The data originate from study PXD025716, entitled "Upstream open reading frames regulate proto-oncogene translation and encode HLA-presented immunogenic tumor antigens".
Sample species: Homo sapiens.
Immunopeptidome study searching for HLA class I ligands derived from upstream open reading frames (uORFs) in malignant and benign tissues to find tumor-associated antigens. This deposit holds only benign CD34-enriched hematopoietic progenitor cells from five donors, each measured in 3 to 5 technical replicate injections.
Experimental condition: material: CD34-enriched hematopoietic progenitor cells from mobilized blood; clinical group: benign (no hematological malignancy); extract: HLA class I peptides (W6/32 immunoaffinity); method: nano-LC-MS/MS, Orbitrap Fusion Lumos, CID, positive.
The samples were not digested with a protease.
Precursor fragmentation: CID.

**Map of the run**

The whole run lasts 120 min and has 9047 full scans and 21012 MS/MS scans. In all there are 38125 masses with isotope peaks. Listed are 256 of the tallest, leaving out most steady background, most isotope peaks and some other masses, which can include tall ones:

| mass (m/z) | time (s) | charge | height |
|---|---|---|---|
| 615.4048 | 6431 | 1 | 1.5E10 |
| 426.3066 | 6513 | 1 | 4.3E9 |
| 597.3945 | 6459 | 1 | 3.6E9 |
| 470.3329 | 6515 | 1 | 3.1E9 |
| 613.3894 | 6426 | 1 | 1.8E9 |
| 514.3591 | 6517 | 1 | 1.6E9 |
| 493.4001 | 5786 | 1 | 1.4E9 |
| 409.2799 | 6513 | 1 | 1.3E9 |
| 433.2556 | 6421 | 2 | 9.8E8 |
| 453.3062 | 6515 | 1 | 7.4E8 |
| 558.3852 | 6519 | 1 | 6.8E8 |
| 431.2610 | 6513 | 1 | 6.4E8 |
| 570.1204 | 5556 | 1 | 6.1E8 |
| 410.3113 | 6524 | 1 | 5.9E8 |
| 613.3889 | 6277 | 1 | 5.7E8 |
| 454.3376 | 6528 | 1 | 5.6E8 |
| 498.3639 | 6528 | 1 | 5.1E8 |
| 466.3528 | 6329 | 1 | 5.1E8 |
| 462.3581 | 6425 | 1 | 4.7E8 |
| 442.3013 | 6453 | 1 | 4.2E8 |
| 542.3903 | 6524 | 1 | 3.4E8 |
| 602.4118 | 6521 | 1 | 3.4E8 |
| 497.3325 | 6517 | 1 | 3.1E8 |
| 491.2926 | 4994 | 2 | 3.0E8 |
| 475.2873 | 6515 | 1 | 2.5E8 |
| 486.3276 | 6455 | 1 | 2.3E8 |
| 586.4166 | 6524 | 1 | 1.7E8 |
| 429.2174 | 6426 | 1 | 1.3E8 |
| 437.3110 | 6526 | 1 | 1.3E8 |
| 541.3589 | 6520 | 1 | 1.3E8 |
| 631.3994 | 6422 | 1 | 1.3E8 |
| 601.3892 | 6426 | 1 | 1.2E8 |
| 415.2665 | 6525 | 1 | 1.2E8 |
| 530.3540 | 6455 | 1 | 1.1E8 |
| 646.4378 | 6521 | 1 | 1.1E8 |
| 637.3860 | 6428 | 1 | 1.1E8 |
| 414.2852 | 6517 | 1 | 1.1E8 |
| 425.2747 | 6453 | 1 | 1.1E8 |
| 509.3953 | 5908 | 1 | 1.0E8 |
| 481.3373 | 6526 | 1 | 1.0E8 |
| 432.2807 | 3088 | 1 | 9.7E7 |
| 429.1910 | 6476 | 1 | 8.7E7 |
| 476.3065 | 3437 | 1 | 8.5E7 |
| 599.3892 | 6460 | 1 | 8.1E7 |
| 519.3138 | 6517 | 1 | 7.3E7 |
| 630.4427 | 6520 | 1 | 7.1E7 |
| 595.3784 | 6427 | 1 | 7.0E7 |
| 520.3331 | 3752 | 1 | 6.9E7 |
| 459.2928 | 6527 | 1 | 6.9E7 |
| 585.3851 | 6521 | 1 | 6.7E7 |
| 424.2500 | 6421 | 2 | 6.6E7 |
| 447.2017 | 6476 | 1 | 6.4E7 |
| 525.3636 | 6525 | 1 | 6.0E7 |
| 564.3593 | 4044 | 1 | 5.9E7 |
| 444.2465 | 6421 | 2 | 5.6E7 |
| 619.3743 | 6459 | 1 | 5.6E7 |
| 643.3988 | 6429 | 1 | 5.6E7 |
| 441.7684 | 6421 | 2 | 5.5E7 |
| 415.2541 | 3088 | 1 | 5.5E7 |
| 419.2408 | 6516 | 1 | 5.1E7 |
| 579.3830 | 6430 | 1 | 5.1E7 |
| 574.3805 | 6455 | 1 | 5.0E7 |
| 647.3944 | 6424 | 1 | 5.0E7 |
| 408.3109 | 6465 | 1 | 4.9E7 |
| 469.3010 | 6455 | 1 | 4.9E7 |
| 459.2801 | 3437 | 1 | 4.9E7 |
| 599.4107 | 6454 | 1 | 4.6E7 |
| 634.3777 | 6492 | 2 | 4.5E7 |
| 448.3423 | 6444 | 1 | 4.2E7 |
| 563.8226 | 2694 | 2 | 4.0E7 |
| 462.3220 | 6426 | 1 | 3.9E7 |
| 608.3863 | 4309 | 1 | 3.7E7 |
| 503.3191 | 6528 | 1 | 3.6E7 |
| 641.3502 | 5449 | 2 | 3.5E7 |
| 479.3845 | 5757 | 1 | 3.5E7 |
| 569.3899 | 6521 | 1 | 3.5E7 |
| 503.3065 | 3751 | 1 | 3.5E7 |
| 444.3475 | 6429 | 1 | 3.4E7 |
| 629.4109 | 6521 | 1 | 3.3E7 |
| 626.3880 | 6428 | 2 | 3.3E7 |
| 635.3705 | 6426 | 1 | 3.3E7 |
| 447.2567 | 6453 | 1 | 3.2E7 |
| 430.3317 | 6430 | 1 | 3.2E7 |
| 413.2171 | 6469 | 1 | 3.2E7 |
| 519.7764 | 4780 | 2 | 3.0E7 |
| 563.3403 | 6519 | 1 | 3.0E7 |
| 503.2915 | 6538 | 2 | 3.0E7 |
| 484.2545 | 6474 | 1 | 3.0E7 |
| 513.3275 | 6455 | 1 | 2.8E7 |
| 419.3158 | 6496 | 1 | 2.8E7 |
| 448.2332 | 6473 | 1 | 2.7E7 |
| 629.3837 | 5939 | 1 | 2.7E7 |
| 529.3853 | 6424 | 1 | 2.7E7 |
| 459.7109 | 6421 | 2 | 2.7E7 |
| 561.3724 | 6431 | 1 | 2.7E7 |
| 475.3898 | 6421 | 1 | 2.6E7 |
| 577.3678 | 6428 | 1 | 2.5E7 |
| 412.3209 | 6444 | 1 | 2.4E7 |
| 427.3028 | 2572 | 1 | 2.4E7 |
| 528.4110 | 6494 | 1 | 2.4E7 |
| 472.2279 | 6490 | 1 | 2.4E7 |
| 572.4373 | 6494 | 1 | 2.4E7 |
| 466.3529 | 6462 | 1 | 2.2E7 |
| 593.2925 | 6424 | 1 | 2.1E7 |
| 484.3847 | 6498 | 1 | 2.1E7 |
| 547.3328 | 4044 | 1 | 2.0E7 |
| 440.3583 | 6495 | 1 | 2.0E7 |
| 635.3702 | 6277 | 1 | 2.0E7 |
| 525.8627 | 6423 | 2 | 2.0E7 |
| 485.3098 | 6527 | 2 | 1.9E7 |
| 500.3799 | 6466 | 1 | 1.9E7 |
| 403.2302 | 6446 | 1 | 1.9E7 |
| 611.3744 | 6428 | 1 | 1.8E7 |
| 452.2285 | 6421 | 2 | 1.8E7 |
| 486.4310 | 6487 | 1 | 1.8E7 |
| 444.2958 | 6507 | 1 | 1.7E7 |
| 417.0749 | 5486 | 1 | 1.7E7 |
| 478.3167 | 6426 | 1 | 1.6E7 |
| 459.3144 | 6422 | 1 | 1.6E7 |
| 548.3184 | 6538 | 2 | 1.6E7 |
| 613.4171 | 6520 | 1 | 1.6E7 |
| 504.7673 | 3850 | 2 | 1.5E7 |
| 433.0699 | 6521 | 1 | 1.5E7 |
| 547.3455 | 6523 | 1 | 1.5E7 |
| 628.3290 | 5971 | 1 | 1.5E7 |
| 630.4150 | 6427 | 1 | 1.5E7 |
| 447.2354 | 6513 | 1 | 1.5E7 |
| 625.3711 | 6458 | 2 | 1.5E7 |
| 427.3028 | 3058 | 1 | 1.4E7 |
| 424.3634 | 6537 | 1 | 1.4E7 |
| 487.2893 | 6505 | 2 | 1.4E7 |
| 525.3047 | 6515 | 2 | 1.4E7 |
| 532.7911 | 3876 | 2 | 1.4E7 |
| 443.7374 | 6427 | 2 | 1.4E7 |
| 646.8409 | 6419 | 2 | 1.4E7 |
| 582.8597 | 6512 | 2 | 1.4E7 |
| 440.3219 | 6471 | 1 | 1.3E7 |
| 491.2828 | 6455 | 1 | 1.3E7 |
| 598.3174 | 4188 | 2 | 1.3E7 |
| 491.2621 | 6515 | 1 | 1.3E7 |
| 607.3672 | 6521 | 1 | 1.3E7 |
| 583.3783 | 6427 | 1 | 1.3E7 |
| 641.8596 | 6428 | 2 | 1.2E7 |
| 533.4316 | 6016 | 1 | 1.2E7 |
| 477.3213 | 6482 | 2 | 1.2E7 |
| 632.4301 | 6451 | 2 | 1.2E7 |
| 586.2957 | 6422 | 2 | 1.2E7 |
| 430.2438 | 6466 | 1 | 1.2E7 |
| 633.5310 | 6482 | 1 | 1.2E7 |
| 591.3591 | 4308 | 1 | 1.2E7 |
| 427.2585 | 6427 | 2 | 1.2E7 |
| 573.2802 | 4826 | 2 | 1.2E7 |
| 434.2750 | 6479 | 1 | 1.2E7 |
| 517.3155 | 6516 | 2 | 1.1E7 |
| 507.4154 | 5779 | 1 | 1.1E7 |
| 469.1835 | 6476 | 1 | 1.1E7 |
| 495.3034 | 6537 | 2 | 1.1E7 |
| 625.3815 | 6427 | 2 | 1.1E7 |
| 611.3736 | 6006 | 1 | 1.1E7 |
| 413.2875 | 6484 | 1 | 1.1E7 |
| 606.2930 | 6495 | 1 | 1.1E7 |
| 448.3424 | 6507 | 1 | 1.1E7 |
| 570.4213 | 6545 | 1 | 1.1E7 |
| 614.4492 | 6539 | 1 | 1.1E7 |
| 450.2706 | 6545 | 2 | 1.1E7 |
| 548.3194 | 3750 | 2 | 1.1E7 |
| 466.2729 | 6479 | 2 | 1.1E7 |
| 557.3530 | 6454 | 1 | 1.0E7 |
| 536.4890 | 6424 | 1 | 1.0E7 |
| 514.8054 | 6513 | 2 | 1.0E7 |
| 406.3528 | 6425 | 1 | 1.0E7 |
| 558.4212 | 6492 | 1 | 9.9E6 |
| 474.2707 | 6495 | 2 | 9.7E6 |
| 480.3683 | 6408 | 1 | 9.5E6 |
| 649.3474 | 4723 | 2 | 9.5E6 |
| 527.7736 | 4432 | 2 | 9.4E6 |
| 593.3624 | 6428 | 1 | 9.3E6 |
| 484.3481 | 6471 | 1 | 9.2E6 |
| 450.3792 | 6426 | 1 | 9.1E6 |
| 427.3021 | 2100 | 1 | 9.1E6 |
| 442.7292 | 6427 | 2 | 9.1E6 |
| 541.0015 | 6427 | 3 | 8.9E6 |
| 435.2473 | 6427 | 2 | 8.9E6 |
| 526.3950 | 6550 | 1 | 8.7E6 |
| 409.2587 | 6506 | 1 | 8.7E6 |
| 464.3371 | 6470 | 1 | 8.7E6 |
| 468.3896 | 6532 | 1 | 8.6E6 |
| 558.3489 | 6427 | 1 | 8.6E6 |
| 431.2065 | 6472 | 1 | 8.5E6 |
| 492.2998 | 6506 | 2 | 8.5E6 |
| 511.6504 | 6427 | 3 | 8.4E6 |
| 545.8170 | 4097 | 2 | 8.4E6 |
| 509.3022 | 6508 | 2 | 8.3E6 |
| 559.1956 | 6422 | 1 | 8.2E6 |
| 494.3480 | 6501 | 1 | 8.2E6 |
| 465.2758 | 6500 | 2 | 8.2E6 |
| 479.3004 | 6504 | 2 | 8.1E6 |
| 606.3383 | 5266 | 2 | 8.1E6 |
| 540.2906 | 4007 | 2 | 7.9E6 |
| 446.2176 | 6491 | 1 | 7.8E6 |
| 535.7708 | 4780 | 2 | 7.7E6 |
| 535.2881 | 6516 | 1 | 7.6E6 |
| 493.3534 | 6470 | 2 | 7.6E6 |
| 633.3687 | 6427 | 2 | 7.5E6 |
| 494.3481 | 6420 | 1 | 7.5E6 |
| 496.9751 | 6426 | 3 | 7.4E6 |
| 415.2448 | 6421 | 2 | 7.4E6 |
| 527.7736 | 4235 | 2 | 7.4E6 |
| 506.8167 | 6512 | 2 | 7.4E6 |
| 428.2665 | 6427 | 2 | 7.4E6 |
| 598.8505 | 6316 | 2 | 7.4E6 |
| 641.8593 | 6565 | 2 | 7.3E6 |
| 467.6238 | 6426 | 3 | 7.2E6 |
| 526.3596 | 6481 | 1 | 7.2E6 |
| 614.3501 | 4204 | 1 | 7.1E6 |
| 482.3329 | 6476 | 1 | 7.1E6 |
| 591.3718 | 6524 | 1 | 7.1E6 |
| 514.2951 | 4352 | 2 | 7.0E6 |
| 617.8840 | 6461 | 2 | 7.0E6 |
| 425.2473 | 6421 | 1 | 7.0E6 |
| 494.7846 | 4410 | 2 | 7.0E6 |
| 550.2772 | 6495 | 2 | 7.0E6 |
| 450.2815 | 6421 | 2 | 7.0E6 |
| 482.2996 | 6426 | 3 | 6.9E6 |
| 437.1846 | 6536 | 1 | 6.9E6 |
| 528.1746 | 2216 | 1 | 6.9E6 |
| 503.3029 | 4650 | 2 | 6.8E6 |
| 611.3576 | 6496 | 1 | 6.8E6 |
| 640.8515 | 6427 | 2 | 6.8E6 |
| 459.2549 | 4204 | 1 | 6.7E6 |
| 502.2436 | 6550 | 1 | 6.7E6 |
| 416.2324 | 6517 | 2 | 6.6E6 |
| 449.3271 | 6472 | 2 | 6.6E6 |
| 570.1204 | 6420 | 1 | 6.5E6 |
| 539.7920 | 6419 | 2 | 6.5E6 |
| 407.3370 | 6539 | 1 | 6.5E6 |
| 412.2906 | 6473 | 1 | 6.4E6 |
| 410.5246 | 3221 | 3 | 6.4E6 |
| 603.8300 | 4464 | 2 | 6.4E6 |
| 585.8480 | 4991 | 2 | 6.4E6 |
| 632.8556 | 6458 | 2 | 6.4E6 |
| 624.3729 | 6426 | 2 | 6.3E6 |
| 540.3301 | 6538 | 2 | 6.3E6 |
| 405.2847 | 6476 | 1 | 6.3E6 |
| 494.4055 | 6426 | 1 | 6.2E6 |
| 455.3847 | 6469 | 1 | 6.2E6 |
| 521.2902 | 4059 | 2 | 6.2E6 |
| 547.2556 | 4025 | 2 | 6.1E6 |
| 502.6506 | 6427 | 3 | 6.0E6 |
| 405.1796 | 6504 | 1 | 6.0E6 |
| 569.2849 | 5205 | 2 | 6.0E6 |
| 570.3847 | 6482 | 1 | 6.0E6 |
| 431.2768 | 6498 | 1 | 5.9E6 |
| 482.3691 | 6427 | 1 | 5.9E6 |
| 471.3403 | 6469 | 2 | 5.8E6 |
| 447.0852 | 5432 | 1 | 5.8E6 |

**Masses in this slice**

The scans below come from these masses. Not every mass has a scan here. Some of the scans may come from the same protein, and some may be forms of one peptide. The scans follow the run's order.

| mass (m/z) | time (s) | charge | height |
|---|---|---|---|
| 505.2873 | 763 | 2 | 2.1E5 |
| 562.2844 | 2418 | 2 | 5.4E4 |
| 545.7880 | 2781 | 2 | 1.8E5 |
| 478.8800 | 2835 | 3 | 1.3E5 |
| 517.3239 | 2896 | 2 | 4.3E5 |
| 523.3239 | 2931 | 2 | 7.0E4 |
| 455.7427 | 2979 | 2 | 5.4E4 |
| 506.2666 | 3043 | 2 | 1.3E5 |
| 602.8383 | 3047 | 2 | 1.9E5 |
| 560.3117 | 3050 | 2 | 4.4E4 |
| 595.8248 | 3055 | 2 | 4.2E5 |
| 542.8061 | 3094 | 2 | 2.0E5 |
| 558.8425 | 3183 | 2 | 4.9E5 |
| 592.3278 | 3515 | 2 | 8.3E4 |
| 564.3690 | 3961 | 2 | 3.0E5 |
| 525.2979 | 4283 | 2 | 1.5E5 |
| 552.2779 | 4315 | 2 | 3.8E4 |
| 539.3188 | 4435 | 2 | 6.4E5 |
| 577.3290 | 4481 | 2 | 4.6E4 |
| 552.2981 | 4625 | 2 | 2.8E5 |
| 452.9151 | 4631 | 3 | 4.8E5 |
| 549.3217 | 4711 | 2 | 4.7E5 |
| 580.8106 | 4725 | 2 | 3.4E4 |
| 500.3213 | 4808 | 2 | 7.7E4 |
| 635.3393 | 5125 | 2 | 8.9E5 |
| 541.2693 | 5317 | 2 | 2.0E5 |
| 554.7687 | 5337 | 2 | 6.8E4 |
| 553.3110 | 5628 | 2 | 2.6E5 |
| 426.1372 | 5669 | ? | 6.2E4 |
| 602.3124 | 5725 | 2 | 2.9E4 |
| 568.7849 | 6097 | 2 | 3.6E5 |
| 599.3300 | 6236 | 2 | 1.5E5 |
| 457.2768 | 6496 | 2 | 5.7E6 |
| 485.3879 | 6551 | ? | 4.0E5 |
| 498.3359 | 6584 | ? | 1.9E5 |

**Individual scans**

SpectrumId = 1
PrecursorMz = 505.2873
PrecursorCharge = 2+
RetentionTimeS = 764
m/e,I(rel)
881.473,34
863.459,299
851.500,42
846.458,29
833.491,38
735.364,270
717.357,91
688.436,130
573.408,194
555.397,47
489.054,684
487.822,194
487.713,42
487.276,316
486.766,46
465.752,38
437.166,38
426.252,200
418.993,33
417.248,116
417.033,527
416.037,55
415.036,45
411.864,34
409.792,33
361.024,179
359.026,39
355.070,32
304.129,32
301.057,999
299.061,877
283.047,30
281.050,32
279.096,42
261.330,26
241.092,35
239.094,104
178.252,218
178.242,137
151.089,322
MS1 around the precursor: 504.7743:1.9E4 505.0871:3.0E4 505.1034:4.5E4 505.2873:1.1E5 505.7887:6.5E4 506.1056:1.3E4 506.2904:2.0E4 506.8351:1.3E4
Leading candidate: GTYDAKVKK
Chance of being right: 0.99
Peak identities:
- b8, 863.459
- b7, 735.364
- y7^2, 426.252
- y5, 573.408
- y6, 688.436
- y7-18^2, 417.248
- b7-18, 717.357
- y7, 851.500
- b4, 437.166
- y7-18, 833.491
- b3-18, 304.129

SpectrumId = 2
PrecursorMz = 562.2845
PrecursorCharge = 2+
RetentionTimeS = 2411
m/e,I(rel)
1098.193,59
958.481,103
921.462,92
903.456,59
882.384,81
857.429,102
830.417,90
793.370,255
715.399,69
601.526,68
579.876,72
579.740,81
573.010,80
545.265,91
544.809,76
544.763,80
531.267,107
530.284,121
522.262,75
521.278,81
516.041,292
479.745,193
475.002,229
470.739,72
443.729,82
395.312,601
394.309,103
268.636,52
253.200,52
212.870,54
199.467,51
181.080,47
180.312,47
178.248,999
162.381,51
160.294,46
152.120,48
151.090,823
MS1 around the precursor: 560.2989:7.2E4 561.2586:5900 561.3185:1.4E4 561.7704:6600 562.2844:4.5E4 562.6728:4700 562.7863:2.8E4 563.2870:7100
Leading candidate: TTKPSSLDQF
Chance of being right: 0.99
Peak identities:
- y7, 793.370
- b9^2, 479.745
- b9, 958.481
- y8, 921.462
- b8, 830.417
- y4, 522.262
- b9-18^2, 470.739
- b7, 715.399
- y8-18, 903.456

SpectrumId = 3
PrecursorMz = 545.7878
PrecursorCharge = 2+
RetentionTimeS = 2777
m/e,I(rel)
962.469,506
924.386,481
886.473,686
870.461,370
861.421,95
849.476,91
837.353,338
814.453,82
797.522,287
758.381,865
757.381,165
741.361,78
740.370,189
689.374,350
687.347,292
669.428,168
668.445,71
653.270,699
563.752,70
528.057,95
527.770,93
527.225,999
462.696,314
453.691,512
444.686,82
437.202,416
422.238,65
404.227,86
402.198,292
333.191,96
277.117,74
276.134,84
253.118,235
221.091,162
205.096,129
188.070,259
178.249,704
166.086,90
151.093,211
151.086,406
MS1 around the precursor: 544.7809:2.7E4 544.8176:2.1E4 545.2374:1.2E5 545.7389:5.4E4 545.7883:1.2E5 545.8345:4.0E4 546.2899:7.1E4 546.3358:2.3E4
Leading candidate: KTGDWVAKW
Chance of being right: 0.99
Peak identities:
- b7, 758.381
- b8, 886.473
- y8, 962.469
- y5, 689.374
- b4, 402.198
- b6, 687.347
- b7-18, 740.370
- y1, 205.096
- y2, 333.191
- y7, 861.421
- y3, 404.227
Apparently also in the isolation window: RM[Oxidation]FSDPSSF [z=2] - y1 166.086, y2 253.118, y4 437.202, b5 653.270, b7 837.353, b8 924.386

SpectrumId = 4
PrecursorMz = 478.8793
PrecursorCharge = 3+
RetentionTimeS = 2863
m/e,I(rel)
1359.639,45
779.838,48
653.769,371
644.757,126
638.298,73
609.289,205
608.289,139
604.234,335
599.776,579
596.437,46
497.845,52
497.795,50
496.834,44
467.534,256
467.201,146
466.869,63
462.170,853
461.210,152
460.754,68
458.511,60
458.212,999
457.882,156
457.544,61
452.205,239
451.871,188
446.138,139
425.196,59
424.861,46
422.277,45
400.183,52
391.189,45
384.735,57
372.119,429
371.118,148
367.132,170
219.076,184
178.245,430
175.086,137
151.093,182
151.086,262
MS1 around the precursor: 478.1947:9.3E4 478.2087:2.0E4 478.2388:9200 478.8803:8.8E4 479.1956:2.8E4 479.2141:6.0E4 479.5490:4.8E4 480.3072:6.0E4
Leading candidate: not identified

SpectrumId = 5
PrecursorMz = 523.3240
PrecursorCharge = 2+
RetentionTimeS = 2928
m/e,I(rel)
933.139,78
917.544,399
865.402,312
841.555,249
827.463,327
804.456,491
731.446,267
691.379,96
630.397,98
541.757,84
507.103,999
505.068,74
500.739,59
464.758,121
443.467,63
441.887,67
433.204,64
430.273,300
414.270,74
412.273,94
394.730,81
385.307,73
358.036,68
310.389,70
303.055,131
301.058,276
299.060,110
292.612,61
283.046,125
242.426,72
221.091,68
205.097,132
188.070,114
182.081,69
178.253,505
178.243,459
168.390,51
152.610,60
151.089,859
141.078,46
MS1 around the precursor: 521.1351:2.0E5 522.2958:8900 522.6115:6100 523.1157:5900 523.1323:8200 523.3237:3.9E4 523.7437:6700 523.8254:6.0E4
Leading candidate: KLLTKGLSW
Chance of being right: 0.90
Could also be: SVKTIAKLW, 0.05
Different peptides fit this precursor.
Peak identities under the best match:
- y7, 804.456
- y8, 917.544
- b8, 841.555
- y1, 205.097
- y6, 691.379
- b8-18^2, 412.273

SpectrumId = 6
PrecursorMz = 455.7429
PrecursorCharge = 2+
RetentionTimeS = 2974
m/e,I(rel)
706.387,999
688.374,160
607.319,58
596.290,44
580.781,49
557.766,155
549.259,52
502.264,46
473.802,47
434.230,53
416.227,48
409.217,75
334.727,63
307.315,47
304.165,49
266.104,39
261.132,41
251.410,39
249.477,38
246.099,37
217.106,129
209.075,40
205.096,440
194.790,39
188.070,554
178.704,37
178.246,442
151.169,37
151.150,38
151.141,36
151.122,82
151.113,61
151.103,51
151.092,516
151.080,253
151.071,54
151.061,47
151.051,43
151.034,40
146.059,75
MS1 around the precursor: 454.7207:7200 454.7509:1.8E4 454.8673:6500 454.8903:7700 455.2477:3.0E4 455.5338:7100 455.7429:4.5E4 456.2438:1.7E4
Leading candidate: ATHVPTVW
Chance of being right: 0.90
Peak identities:
- b7, 706.387
- y1, 205.096
- b7-18, 688.374
- b4, 409.217
- b6, 607.319
- y2, 304.165
- y4, 502.264

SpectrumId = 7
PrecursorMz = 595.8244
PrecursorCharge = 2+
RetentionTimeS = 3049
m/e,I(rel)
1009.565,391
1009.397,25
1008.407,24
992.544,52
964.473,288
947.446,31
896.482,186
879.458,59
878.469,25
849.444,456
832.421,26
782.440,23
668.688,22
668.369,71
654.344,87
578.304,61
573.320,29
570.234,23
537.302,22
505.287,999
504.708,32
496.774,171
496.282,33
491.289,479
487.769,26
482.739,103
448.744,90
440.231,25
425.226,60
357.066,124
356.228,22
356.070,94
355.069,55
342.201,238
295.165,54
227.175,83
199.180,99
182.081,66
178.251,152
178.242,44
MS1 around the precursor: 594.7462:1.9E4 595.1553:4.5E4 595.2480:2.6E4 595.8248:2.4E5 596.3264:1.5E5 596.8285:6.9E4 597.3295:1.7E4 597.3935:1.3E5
Leading candidate: LLDPSQKNLY
Chance of being right: 0.99
Peak identities:
- b9^2, 505.287
- y7, 849.444
- b9, 1009.565
- y8, 964.473
- b3, 342.201
- b8, 896.482
- b9-17^2, 496.774
- y8^2, 482.739
- a2, 199.180
- b8^2, 448.744
- b6, 654.344
- b2, 227.175
- int. PSQKNL, 668.369
- y1, 182.081
- y7^2, 425.226
- b8-17, 879.458
- y2, 295.165
- b9-17, 992.544
- b9-18^2, 496.282
- y8-17, 947.446
- y7-17, 832.421
- b8-18, 878.469
- b8-17^2, 440.231
- b7, 782.440
- y4, 537.302
- int. KNL, 356.228

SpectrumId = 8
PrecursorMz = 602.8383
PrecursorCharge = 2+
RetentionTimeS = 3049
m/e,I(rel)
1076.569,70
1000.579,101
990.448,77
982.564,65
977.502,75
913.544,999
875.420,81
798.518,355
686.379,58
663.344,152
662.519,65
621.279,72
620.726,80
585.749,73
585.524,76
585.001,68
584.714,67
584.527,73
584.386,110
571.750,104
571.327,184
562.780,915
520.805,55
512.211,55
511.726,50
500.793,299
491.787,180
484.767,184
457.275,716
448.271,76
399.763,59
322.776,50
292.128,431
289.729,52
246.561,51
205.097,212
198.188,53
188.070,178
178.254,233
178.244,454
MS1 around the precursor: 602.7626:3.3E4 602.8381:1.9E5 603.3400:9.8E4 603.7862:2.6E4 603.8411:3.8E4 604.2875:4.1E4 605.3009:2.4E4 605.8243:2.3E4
Leading candidate: KVRSLTLDSW
Chance of being right: 0.99
Peak identities:
- b8, 913.544
- b8^2, 457.275
- y2, 292.128
- b7, 798.518
- b9^2, 500.793
- y1, 205.097
- b9-18^2, 491.787
- b5, 584.386
- b9, 1000.579
- b8-18^2, 448.271
- y8, 977.502
- y5, 621.279
- y9, 1076.569
- b9-18, 982.564
- b7^2, 399.763

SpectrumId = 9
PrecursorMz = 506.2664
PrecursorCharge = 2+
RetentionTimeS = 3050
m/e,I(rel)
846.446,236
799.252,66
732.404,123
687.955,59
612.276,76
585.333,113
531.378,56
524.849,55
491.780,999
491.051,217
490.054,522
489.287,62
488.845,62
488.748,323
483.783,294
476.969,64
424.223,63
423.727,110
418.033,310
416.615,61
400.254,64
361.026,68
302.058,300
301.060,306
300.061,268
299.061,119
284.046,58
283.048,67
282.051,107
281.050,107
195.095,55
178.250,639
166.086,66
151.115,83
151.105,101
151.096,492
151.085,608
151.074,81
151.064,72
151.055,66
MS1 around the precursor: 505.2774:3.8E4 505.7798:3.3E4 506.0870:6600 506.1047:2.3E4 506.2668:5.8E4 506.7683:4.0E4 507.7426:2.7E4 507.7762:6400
Leading candidate: GTIKGQFNF
Chance of being right: 0.90
Peak identities:
- b8, 846.446
- b7, 732.404
- b6, 585.333
- b8^2, 423.727
- y5, 612.276
- y1, 166.086
- b4, 400.254

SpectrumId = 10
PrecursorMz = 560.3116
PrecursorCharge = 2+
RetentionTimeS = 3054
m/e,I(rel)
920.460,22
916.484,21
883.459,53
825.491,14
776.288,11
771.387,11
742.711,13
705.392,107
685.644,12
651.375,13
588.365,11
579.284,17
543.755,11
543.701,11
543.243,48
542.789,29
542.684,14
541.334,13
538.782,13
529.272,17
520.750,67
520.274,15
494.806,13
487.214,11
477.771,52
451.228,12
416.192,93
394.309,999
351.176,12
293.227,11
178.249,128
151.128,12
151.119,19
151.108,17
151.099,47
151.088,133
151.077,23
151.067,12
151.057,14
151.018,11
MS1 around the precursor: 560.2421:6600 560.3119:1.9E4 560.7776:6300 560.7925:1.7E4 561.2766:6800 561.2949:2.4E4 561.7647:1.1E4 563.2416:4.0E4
Leading candidate: VSQLIQREF
Chance of being right: 0.90
Peak identities:
- b8^2, 477.771
- y7-17, 916.484
- y4, 579.284
- b7, 825.491
- b6-18, 651.375
- b5, 541.334
- y3, 451.228

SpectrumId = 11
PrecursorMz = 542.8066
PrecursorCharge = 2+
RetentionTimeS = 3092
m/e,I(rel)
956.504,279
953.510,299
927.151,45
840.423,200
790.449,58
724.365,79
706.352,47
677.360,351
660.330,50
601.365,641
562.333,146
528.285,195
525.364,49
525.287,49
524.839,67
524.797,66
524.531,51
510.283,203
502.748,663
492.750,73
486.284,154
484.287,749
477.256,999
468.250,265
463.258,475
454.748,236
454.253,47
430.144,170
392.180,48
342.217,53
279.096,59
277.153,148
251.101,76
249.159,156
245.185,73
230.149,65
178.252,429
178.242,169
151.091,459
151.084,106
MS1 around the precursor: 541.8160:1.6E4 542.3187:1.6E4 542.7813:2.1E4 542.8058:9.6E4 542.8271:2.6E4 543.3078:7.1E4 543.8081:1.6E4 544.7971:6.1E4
Leading candidate: KTKGFDYLL
Chance of being right: 0.99
Peak identities:
- b8^2, 477.256
- b6, 677.360
- b8, 953.510
- y8, 956.504
- b8-18^2, 468.250
- b7, 840.423
- b5, 562.333
- y2, 245.185
- b2, 230.149
- b6-17, 660.330
- int. DYL, 392.180

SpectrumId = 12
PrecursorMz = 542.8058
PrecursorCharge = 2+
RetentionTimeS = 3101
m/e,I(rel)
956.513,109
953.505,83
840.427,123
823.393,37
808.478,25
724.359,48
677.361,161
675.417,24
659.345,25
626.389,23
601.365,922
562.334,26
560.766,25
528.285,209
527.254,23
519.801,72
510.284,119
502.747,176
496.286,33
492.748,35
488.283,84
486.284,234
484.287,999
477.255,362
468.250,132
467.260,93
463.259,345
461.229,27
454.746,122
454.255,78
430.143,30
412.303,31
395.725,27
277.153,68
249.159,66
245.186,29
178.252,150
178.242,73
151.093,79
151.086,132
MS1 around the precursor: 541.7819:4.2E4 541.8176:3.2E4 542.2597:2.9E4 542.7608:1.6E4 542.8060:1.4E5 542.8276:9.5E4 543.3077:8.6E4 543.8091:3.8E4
The same precursor as scan 11 and at about the same time. The peaks in common include scan 11's b5, b6, b7, b8, b8^2, y2 and y8.
Leading candidate: KTKGFDYLL
Chance of being right: 0.99
Peak identities:
- b8^2, 477.255
- b6, 677.361
- b8-18^2, 468.250
- b7, 840.427
- y8, 956.513
- b8, 953.505
- b7-17, 823.393
- y2, 245.186
- b5, 562.334
- b6-18, 659.345

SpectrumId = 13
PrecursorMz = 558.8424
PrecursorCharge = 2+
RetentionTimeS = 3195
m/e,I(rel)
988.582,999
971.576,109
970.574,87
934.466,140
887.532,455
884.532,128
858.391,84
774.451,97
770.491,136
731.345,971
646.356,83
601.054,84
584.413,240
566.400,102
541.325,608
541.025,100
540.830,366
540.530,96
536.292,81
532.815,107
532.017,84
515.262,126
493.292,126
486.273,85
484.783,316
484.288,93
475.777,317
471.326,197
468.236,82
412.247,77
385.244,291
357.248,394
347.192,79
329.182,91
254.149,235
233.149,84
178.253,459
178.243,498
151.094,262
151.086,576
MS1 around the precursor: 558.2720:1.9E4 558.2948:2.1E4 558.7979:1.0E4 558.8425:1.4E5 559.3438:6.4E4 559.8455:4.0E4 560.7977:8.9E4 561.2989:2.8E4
Leading candidate: KTIKLWNTL
Chance of being right: 0.99
Peak identities:
- y8, 988.582
- y7, 887.532
- b8-17^2, 484.783
- b5, 584.413
- b4, 471.326
- b6, 770.491
- b7, 884.532
- y4-18, 515.262
- b8^2, 493.292
- b5-18, 566.400
- y6, 774.451
- b8-18^2, 484.288
- y3-18, 329.182
- y8-18, 970.574
- y2, 233.149
- y5, 646.356
- y3, 347.192

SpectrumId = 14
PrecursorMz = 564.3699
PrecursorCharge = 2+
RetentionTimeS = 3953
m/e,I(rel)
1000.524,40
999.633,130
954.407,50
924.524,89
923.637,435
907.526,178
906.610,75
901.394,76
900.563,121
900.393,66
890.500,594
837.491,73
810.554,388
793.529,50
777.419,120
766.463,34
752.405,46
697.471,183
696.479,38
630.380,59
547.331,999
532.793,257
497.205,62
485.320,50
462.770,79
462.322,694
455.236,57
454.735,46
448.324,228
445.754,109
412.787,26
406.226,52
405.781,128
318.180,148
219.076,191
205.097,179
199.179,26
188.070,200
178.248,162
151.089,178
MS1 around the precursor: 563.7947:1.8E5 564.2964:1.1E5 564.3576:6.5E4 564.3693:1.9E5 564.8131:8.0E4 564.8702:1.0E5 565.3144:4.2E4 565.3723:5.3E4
Leading candidate: KVTRIVLLW
Chance of being right: 0.99
Peak identities:
- b8^2, 462.322
- b8, 923.637
- b7, 810.554
- b6, 697.471
- y1, 205.097
- y2, 318.180
- y8, 999.633
- b7^2, 405.781
- y7, 900.563
- b8-17, 906.610
- b7-17, 793.529
- b4, 485.320

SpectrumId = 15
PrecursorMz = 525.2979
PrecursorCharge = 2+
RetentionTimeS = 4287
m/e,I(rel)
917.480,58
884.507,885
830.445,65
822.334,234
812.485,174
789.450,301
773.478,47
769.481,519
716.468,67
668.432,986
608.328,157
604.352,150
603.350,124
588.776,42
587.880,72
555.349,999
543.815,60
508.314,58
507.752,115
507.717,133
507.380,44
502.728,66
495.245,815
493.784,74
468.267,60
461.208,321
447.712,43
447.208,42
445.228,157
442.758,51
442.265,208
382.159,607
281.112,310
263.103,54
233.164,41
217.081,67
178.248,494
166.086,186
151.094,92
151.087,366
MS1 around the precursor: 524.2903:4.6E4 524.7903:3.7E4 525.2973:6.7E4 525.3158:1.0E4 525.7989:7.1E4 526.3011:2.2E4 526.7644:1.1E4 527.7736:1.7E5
Leading candidate: KALEIITDF
Chance of being right: 0.99
Peak identities:
- b5, 555.349
- b6, 668.432
- b8, 884.507
- y4, 495.245
- y3, 382.159
- b7, 769.481
- y2, 281.112
- b4, 442.265
- y1, 166.086
- y5, 608.328
- int. TD, 217.081
- y2-18, 263.103
- b8^2, 442.758

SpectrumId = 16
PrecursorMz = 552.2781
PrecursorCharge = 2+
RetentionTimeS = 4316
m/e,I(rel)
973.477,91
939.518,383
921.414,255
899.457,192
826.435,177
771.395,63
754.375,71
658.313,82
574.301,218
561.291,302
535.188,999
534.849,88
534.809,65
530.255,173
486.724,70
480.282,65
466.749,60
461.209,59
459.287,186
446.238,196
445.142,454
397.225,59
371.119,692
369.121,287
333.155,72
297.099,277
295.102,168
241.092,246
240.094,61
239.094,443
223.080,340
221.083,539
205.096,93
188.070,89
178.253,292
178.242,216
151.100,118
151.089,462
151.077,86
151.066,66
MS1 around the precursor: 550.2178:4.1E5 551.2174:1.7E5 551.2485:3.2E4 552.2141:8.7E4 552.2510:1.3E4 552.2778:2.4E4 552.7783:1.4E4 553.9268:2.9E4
Leading candidate: QSNSIQIQW
Chance of being right: 0.90
Peak identities:
- y4, 574.301
- y3, 446.238
- b8, 899.457
- b5, 530.255
- y1, 205.096
- b6, 658.313
- y2, 333.155
- b7-17, 754.375
- b7, 771.395

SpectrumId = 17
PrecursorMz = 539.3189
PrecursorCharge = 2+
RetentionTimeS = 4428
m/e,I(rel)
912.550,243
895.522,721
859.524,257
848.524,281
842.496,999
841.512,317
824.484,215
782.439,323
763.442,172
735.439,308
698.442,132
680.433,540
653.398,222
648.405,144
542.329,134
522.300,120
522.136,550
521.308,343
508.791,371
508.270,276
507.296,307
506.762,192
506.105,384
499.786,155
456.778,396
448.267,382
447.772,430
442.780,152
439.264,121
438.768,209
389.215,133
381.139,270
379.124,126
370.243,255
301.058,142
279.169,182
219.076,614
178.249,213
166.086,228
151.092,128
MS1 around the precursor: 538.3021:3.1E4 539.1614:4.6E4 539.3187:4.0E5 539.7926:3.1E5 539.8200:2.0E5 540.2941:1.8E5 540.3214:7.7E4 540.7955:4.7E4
Leading candidate: QTLSLKQLF
Chance of being right: 0.95
Peak identities:
- b8-17, 895.522
- b8-18^2, 447.772
- b8^2, 456.778
- b8-17^2, 448.267
- b7-17, 782.439
- y6, 735.439
- y7, 848.524
- int. LKQ, 370.243
- b8, 912.550
- y1, 166.086
- b6-18, 653.398
- y2, 279.169
- y5, 648.405
- y3-18, 389.215

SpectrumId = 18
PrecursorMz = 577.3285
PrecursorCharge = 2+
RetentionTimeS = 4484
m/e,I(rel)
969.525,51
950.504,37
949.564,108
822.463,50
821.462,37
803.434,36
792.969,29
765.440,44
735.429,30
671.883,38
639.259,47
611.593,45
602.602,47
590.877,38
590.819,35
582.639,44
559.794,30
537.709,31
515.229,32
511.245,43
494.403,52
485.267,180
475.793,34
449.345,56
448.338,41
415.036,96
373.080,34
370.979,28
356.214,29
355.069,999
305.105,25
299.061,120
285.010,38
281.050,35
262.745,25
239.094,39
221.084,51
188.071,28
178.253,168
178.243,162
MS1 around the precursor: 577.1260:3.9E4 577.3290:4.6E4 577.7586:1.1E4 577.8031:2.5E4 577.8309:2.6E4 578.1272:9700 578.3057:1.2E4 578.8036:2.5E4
Leading candidate: ALFSFRVKW
Chance of being right: 0.90
Peak identities:
- y7^2, 485.267
- b8, 949.564
- y7, 969.525
- y6, 822.463
- b7, 821.462
- y5, 735.429

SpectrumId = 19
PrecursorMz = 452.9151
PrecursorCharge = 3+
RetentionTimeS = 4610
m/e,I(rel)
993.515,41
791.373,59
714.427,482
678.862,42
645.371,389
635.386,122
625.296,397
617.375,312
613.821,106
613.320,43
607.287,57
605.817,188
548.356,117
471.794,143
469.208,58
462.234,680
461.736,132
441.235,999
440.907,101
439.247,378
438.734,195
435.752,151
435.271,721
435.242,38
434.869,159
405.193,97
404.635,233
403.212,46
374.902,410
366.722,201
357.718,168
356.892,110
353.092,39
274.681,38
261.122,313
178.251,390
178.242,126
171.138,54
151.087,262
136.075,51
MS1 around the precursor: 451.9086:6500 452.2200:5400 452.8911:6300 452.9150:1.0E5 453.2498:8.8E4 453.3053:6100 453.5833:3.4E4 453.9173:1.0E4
Leading candidate: KAFDYPSLFRI
Chance of being right: 0.99
Peak identities:
- y3, 435.271
- b4, 462.234
- y6-18, 714.427
- b5, 625.296
- y7-18^2, 439.247
- int. YP, 261.122
- y5-18, 617.375
- y6^2, 366.722
- y10-18^2, 605.817
- y6-18^2, 357.718
- b8^2, 461.736
- y5, 635.386
- y4, 548.356
- b7^2, 405.193
- b7-18, 791.373
- b5-18, 607.287
- imm. Y, 136.075
- b10^2, 613.320
- y4^2, 274.681

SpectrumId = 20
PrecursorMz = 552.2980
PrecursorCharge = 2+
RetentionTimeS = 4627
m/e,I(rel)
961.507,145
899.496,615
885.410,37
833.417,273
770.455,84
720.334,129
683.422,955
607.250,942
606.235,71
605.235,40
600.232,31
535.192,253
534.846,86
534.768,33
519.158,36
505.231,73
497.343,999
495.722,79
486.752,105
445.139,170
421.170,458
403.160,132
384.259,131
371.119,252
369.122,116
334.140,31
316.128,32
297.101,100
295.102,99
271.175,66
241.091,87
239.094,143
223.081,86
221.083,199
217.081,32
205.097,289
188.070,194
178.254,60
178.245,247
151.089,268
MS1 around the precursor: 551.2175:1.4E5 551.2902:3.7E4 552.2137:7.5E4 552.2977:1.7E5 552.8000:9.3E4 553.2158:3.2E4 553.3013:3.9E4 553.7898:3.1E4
Leading candidate: AAKLLWSEW
Chance of being right: 0.99
Peak identities:
- b5, 497.343
- b6, 683.422
- y4, 607.250
- b8, 899.496
- y3, 421.170
- y1, 205.097
- y6, 833.417
- y7, 961.507
- y3-18, 403.160
- b4, 384.259
- y5, 720.334
- b7, 770.455
- b3, 271.175
- int. SE, 217.081
- y2-18, 316.128
- y2, 334.140

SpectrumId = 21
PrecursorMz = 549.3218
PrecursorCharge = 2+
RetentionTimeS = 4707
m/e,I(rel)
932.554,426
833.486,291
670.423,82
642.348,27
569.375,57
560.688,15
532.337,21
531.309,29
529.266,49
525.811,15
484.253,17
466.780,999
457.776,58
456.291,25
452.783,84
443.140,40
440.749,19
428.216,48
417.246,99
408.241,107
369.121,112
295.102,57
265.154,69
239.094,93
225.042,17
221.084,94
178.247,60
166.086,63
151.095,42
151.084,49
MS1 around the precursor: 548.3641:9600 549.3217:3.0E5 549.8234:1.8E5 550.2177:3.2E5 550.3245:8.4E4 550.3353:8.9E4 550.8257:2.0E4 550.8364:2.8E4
Leading candidate: RSLVLTYVF
Chance of being right: 0.99
Peak identities:
- b8^2, 466.780
- b8, 932.554
- b7, 833.486
- b7-18^2, 408.241
- b7^2, 417.246
- b6, 670.423
- y2, 265.154
- y1, 166.086
- b8-18^2, 457.776
- b5, 569.375
- y4, 529.266
- y3, 428.216
- y5, 642.348
- b4, 456.291

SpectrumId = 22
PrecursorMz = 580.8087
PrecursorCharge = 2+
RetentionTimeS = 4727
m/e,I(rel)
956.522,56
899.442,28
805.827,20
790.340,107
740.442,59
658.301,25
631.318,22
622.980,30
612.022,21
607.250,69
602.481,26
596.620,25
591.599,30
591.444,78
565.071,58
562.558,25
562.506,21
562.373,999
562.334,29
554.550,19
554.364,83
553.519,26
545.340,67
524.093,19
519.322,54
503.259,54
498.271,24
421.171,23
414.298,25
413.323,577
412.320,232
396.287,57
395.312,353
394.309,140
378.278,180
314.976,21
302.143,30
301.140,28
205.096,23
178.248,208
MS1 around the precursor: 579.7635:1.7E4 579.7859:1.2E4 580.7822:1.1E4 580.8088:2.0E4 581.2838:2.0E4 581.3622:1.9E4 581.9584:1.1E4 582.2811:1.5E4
Relative to scan 20, this peptide measures about 57.02 Da heavier. The peaks in common include scan 20's y1, y3 and y4. Moved by the same mass: scan 20's b5 to 554.364 (b6 here), b6 to 740.442 (b7 here), b8 to 956.522 (b9 here).
Leading candidate: GAAKLLWSEW
Chance of being right: 0.90
Peak identities:
- b6, 554.364
- y4, 607.250
- b7, 740.442
- b9, 956.522
- y3, 421.171
- y1, 205.096
Apparently also in the isolation window: ASLEEQLQGW [z=2] - y4 503.259, y5 631.318, b6 658.301, b8 899.442

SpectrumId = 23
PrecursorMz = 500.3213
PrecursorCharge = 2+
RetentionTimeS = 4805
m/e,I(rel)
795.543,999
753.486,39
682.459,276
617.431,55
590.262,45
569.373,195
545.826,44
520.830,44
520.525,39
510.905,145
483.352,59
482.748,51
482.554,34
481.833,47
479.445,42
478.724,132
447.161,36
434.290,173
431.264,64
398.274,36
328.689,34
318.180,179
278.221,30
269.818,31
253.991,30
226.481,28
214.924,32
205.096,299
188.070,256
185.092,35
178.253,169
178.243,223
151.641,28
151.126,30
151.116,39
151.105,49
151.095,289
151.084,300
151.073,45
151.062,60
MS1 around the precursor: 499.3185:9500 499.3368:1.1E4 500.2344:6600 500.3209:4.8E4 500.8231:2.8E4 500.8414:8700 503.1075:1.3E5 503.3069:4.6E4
Compared with scan 14, the neutral mass is about 128.10 Da lighter. Shared peaks include scan 14's y1 and y2. Shifted by that mass, divided by the ion's charge: that scan's b6 to 569.373 (b5 here), b7 to 682.459 (b6 here), b8 to 795.543 (b7 here), b8^2 to 398.274 (b7^2 here).
Leading candidate: VTRIVLLW
Chance of being right: 0.90
Peak identities:
- b7, 795.543
- y1, 205.096
- b6, 682.459
- b5, 569.373
- y2, 318.180
- y3, 431.264
- b7^2, 398.274

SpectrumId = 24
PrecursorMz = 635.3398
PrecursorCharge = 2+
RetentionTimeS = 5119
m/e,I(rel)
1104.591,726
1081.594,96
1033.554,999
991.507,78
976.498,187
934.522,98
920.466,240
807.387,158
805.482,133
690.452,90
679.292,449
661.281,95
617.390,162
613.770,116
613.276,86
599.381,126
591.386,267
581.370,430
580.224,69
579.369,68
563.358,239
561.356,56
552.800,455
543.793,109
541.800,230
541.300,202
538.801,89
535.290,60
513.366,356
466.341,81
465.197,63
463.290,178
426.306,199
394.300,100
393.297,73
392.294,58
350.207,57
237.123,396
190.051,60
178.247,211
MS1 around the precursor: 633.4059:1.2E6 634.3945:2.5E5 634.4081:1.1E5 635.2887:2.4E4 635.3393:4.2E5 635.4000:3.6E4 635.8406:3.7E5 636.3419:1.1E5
Leading candidate: STFEDVKILAF
Chance of being right: 0.99
Peak identities:
- b9, 1033.554
- b10, 1104.591
- b10^2, 552.800
- b6, 679.292
- y2, 237.123
- y5, 591.386
- b8, 920.466
- y9^2 isotope, 541.800
- y9^2, 541.300
- int. KILA, 426.306
- y4, 463.290
- b7, 807.387
- y7, 805.482
- b10-18^2, 543.793
- y8, 934.522
- y9, 1081.594
- b6-18, 661.281
- y6, 690.452
- b5, 580.224
- b4, 465.197
- y3, 350.207

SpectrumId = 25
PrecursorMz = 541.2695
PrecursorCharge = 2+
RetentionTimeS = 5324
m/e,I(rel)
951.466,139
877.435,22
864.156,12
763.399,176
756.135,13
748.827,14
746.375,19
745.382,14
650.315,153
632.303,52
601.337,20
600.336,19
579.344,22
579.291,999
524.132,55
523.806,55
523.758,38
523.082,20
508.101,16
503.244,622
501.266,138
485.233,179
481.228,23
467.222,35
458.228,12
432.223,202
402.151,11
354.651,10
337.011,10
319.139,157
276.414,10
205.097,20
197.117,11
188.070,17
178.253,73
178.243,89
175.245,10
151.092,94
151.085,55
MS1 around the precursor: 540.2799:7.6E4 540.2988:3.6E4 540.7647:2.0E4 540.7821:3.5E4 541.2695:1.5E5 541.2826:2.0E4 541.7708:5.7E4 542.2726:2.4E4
Leading candidate: TSNSIFINW
Chance of being right: 0.99
Peak identities:
- y4, 579.291
- b5, 503.244
- y3, 432.223
- b5-18, 485.233
- b7, 763.399
- y2, 319.139
- b6, 650.315
- b6-18, 632.303
- b8, 877.435
- y1, 205.097
- b7-17, 746.375
- b7-18, 745.382

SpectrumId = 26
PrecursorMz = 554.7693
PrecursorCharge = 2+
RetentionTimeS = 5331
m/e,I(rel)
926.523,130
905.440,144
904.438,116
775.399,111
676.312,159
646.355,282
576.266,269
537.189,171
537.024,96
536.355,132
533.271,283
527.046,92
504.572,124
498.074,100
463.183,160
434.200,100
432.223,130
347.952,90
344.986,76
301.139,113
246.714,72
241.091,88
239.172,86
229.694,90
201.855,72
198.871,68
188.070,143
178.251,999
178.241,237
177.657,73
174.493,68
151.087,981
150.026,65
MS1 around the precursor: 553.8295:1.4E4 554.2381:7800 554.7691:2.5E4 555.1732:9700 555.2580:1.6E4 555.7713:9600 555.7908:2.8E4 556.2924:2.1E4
Leading candidate: AVNFTLEEW
Chance of being right: 0.99
Peak identities:
- b5, 533.271
- b6, 646.355
- y4, 576.266
- y3, 463.183
- b4, 432.223
- b8, 904.438
- b7, 775.399

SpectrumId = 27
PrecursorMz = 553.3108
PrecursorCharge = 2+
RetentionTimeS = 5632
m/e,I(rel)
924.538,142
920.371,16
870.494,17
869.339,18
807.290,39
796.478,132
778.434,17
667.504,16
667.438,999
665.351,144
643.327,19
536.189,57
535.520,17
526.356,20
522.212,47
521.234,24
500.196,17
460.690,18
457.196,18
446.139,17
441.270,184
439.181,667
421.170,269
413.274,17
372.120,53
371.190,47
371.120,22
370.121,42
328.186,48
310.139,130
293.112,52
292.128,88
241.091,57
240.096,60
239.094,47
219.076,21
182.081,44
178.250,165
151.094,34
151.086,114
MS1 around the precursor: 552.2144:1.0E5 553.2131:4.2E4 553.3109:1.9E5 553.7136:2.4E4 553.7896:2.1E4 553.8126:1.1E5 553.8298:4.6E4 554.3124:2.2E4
Leading candidate: VLDILLEQY
Chance of being right: 0.99
Peak identities:
- b6, 667.438
- y3, 439.181
- y3-18, 421.170
- b4, 441.270
- y5, 665.351
- b8, 924.538
- b7, 796.478
- y2, 310.139
- y2-18, 292.128
- y2-17, 293.112
- b3, 328.186
- int. LEQ, 371.190
- y1, 182.081
- y6, 778.434
- a4, 413.274

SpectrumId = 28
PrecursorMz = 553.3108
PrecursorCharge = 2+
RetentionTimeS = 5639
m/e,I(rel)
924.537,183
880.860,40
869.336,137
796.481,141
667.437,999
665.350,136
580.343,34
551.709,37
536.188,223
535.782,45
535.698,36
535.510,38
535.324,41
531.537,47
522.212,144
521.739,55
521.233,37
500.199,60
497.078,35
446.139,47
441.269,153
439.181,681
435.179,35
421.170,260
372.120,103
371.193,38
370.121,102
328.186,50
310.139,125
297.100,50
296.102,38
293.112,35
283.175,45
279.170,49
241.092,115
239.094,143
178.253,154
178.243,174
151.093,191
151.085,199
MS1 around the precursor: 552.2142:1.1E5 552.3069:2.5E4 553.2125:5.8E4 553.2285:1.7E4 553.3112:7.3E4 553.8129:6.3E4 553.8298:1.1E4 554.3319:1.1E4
Same precursor as scan 27 and at about the same time. Shared peaks include scan 27's b3, b4, b6, b7, b8, y2, y3 and y5.
Leading candidate: VLDILLEQY
Chance of being right: 0.99
Peak identities:
- b6, 667.437
- y3, 439.181
- y3-18, 421.170
- b8, 924.537
- b4, 441.269
- b7, 796.481
- y5, 665.350
- y2, 310.139
- b3, 328.186
- int. LEQ, 371.193
- y2-17, 293.112

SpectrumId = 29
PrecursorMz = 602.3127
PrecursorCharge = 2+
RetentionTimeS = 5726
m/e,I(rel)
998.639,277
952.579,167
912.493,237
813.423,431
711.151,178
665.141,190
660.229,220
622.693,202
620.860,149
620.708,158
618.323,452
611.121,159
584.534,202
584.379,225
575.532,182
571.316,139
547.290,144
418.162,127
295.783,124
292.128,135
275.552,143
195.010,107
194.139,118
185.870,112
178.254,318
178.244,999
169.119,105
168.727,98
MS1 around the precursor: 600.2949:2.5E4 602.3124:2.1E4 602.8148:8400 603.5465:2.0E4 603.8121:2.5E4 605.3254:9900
Leading candidate: GTWLQAGVVSW
Chance of being right: 0.90
Peak identities:
- y6, 618.323
- b8, 813.423
- b9, 912.493
- y5, 547.290
- y2, 292.128

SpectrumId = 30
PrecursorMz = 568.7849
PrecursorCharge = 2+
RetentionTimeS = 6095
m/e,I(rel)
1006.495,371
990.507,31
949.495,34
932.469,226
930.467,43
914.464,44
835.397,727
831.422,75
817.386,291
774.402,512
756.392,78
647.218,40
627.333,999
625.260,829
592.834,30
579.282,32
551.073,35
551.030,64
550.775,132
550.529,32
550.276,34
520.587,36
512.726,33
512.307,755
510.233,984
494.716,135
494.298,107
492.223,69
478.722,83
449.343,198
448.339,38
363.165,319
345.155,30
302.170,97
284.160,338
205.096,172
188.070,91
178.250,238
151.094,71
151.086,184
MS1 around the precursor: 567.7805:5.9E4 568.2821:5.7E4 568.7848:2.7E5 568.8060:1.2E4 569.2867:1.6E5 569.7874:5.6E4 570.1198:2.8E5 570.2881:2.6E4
Leading candidate: TSLPLDFGTW
Chance of being right: 0.99
Peak identities:
- b6, 627.333
- y4, 510.233
- y5, 625.260
- b5, 512.307
- y7, 835.397
- b7, 774.402
- b3-18, 284.160
- y3, 363.165
- y7-18, 817.386
- b9, 932.469
- y1, 205.096
- b5-18, 494.298
- b3, 302.170
- b7-18, 756.392
- b8, 831.422
- y4-18, 492.223
- b9-18, 914.464
- y8-18, 930.467
- y3-18, 345.155

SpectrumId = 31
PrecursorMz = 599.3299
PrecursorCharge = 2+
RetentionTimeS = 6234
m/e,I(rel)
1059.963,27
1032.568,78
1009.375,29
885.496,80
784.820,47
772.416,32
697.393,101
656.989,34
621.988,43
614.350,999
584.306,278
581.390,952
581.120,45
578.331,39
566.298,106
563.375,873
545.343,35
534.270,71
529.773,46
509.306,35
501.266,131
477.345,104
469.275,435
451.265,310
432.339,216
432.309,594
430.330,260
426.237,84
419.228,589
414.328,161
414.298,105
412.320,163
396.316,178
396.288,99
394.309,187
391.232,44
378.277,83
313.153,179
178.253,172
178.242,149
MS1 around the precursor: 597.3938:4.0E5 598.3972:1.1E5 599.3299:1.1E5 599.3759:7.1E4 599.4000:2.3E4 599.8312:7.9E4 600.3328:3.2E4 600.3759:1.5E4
Leading candidate: ATSQLIGTIFF
Chance of being right: 0.99
Peak identities:
- b6, 614.350
- int. GTIF, 419.228
- y5, 584.306
- y2, 313.153
- b5, 501.266
- y5-18, 566.298
- y6, 697.393
- y3, 426.237
- b9, 885.496
- b10, 1032.568
- b8, 772.416

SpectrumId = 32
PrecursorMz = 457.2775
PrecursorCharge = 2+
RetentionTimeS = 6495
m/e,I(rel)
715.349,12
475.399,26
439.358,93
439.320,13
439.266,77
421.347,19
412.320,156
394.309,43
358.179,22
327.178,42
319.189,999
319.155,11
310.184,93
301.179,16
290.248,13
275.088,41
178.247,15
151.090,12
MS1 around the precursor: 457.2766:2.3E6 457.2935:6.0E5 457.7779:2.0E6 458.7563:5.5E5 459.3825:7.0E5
Leading candidate: not identified

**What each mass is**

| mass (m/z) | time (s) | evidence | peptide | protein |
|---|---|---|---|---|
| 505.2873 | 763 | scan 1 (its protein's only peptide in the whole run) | GTYDAKVKK | TPPP3 (rests on one peptide) |
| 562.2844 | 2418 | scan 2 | TTKPSSLDQF | ELMO1 |
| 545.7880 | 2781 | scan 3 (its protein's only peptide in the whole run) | KTGDWVAKW | ASRGL1 (rests on one peptide) |
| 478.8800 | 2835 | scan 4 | unassigned | - |
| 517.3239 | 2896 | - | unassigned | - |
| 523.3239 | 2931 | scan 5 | KLLTKGLSW | HUWE1 |
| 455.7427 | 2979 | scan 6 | ATHVPTVW | RHOBTB1 (or a close relative) |
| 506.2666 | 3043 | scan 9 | GTIKGQFNF | TSC2 |
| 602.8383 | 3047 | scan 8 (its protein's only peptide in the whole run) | KVRSLTLDSW | ACAP1 (or a close relative) (rests on one peptide) |
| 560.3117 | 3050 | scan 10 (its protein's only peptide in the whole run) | VSQLIQREF | ATP5MC3 (rests on one peptide) |
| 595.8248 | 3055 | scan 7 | LLDPSQKNLY | ZNF627 (or a close relative) |
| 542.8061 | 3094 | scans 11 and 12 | KTKGFDYLL | EEF2K |
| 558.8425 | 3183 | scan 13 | KTIKLWNTL | RACK1 |
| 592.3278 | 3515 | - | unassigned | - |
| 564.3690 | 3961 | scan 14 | KVTRIVLLW | RAPGEF6 |
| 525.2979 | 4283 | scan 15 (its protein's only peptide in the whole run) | KALEIITDF | GTF3C3 (rests on one peptide) |
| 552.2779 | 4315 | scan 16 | QSNSIQIQW | HUWE1 |
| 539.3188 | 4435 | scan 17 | QTLSLKQLF | SMC3 |
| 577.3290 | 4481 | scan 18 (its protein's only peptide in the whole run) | ALFSFRVKW | TVP23B (rests on one peptide) |
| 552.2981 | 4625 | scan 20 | AAKLLWSEW | GNL3 |
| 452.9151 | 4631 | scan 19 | KAFDYPSLFRI | ZNF627 |
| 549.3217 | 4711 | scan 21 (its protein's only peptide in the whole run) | RSLVLTYVF | ADGRE5 (rests on one peptide) |
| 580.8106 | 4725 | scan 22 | GAAKLLWSEW | GNL3 |
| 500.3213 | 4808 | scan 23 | VTRIVLLW | RAPGEF6 |
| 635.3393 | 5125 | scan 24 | STFEDVKILAF | THADA |
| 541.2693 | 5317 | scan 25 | TSNSIFINW | TEX10 |
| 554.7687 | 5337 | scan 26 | AVNFTLEEW | ZNF627 (or a close relative) |
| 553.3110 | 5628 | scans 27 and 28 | VLDILLEQY | TEX10 |
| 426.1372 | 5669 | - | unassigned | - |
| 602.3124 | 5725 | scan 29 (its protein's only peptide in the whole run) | GTWLQAGVVSW | TPSB2 (or a close relative) (rests on one peptide) |
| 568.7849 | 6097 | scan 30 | TSLPLDFGTW | SHOC2 |
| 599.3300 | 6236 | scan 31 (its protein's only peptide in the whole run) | ATSQLIGTIFF | SLC23A2 (rests on one peptide) |
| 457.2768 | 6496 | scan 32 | unassigned | - |
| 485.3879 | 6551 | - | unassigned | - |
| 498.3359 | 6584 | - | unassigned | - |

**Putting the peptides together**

- Scans 5 and 16: 2 peptides of E3 ubiquitin-protein ligase HUWE1 (HUWE1, Q7Z6Z7). These scans cover residues 1107-1115 and 4272-4280 of its 4374 residues.
- Scans 7, 19 and 26: 3 peptides of Zinc finger protein 627 (ZNF627, Q7L945). These scans cover residues 10-18, 20-29 and 202-212 of its 461 residues. 2 of the peptides could also come from a close relative.
- Scans 14 and 23: 2 peptides of Rap guanine nucleotide exchange factor 6 (RAPGEF6, Q8TEU7). These scans cover residues 473-481 of its 1601 residues.
- Scans 20 and 22: 2 peptides of Guanine nucleotide-binding protein-like 3 (GNL3, Q9BVP2). These scans cover residues 385-394 of its 549 residues.
- Scans 25, 27 and 28: 2 peptides of Testis-expressed protein 10 (TEX10, Q9NXF1). These scans cover residues 163-171 and 261-269 of its 929 residues.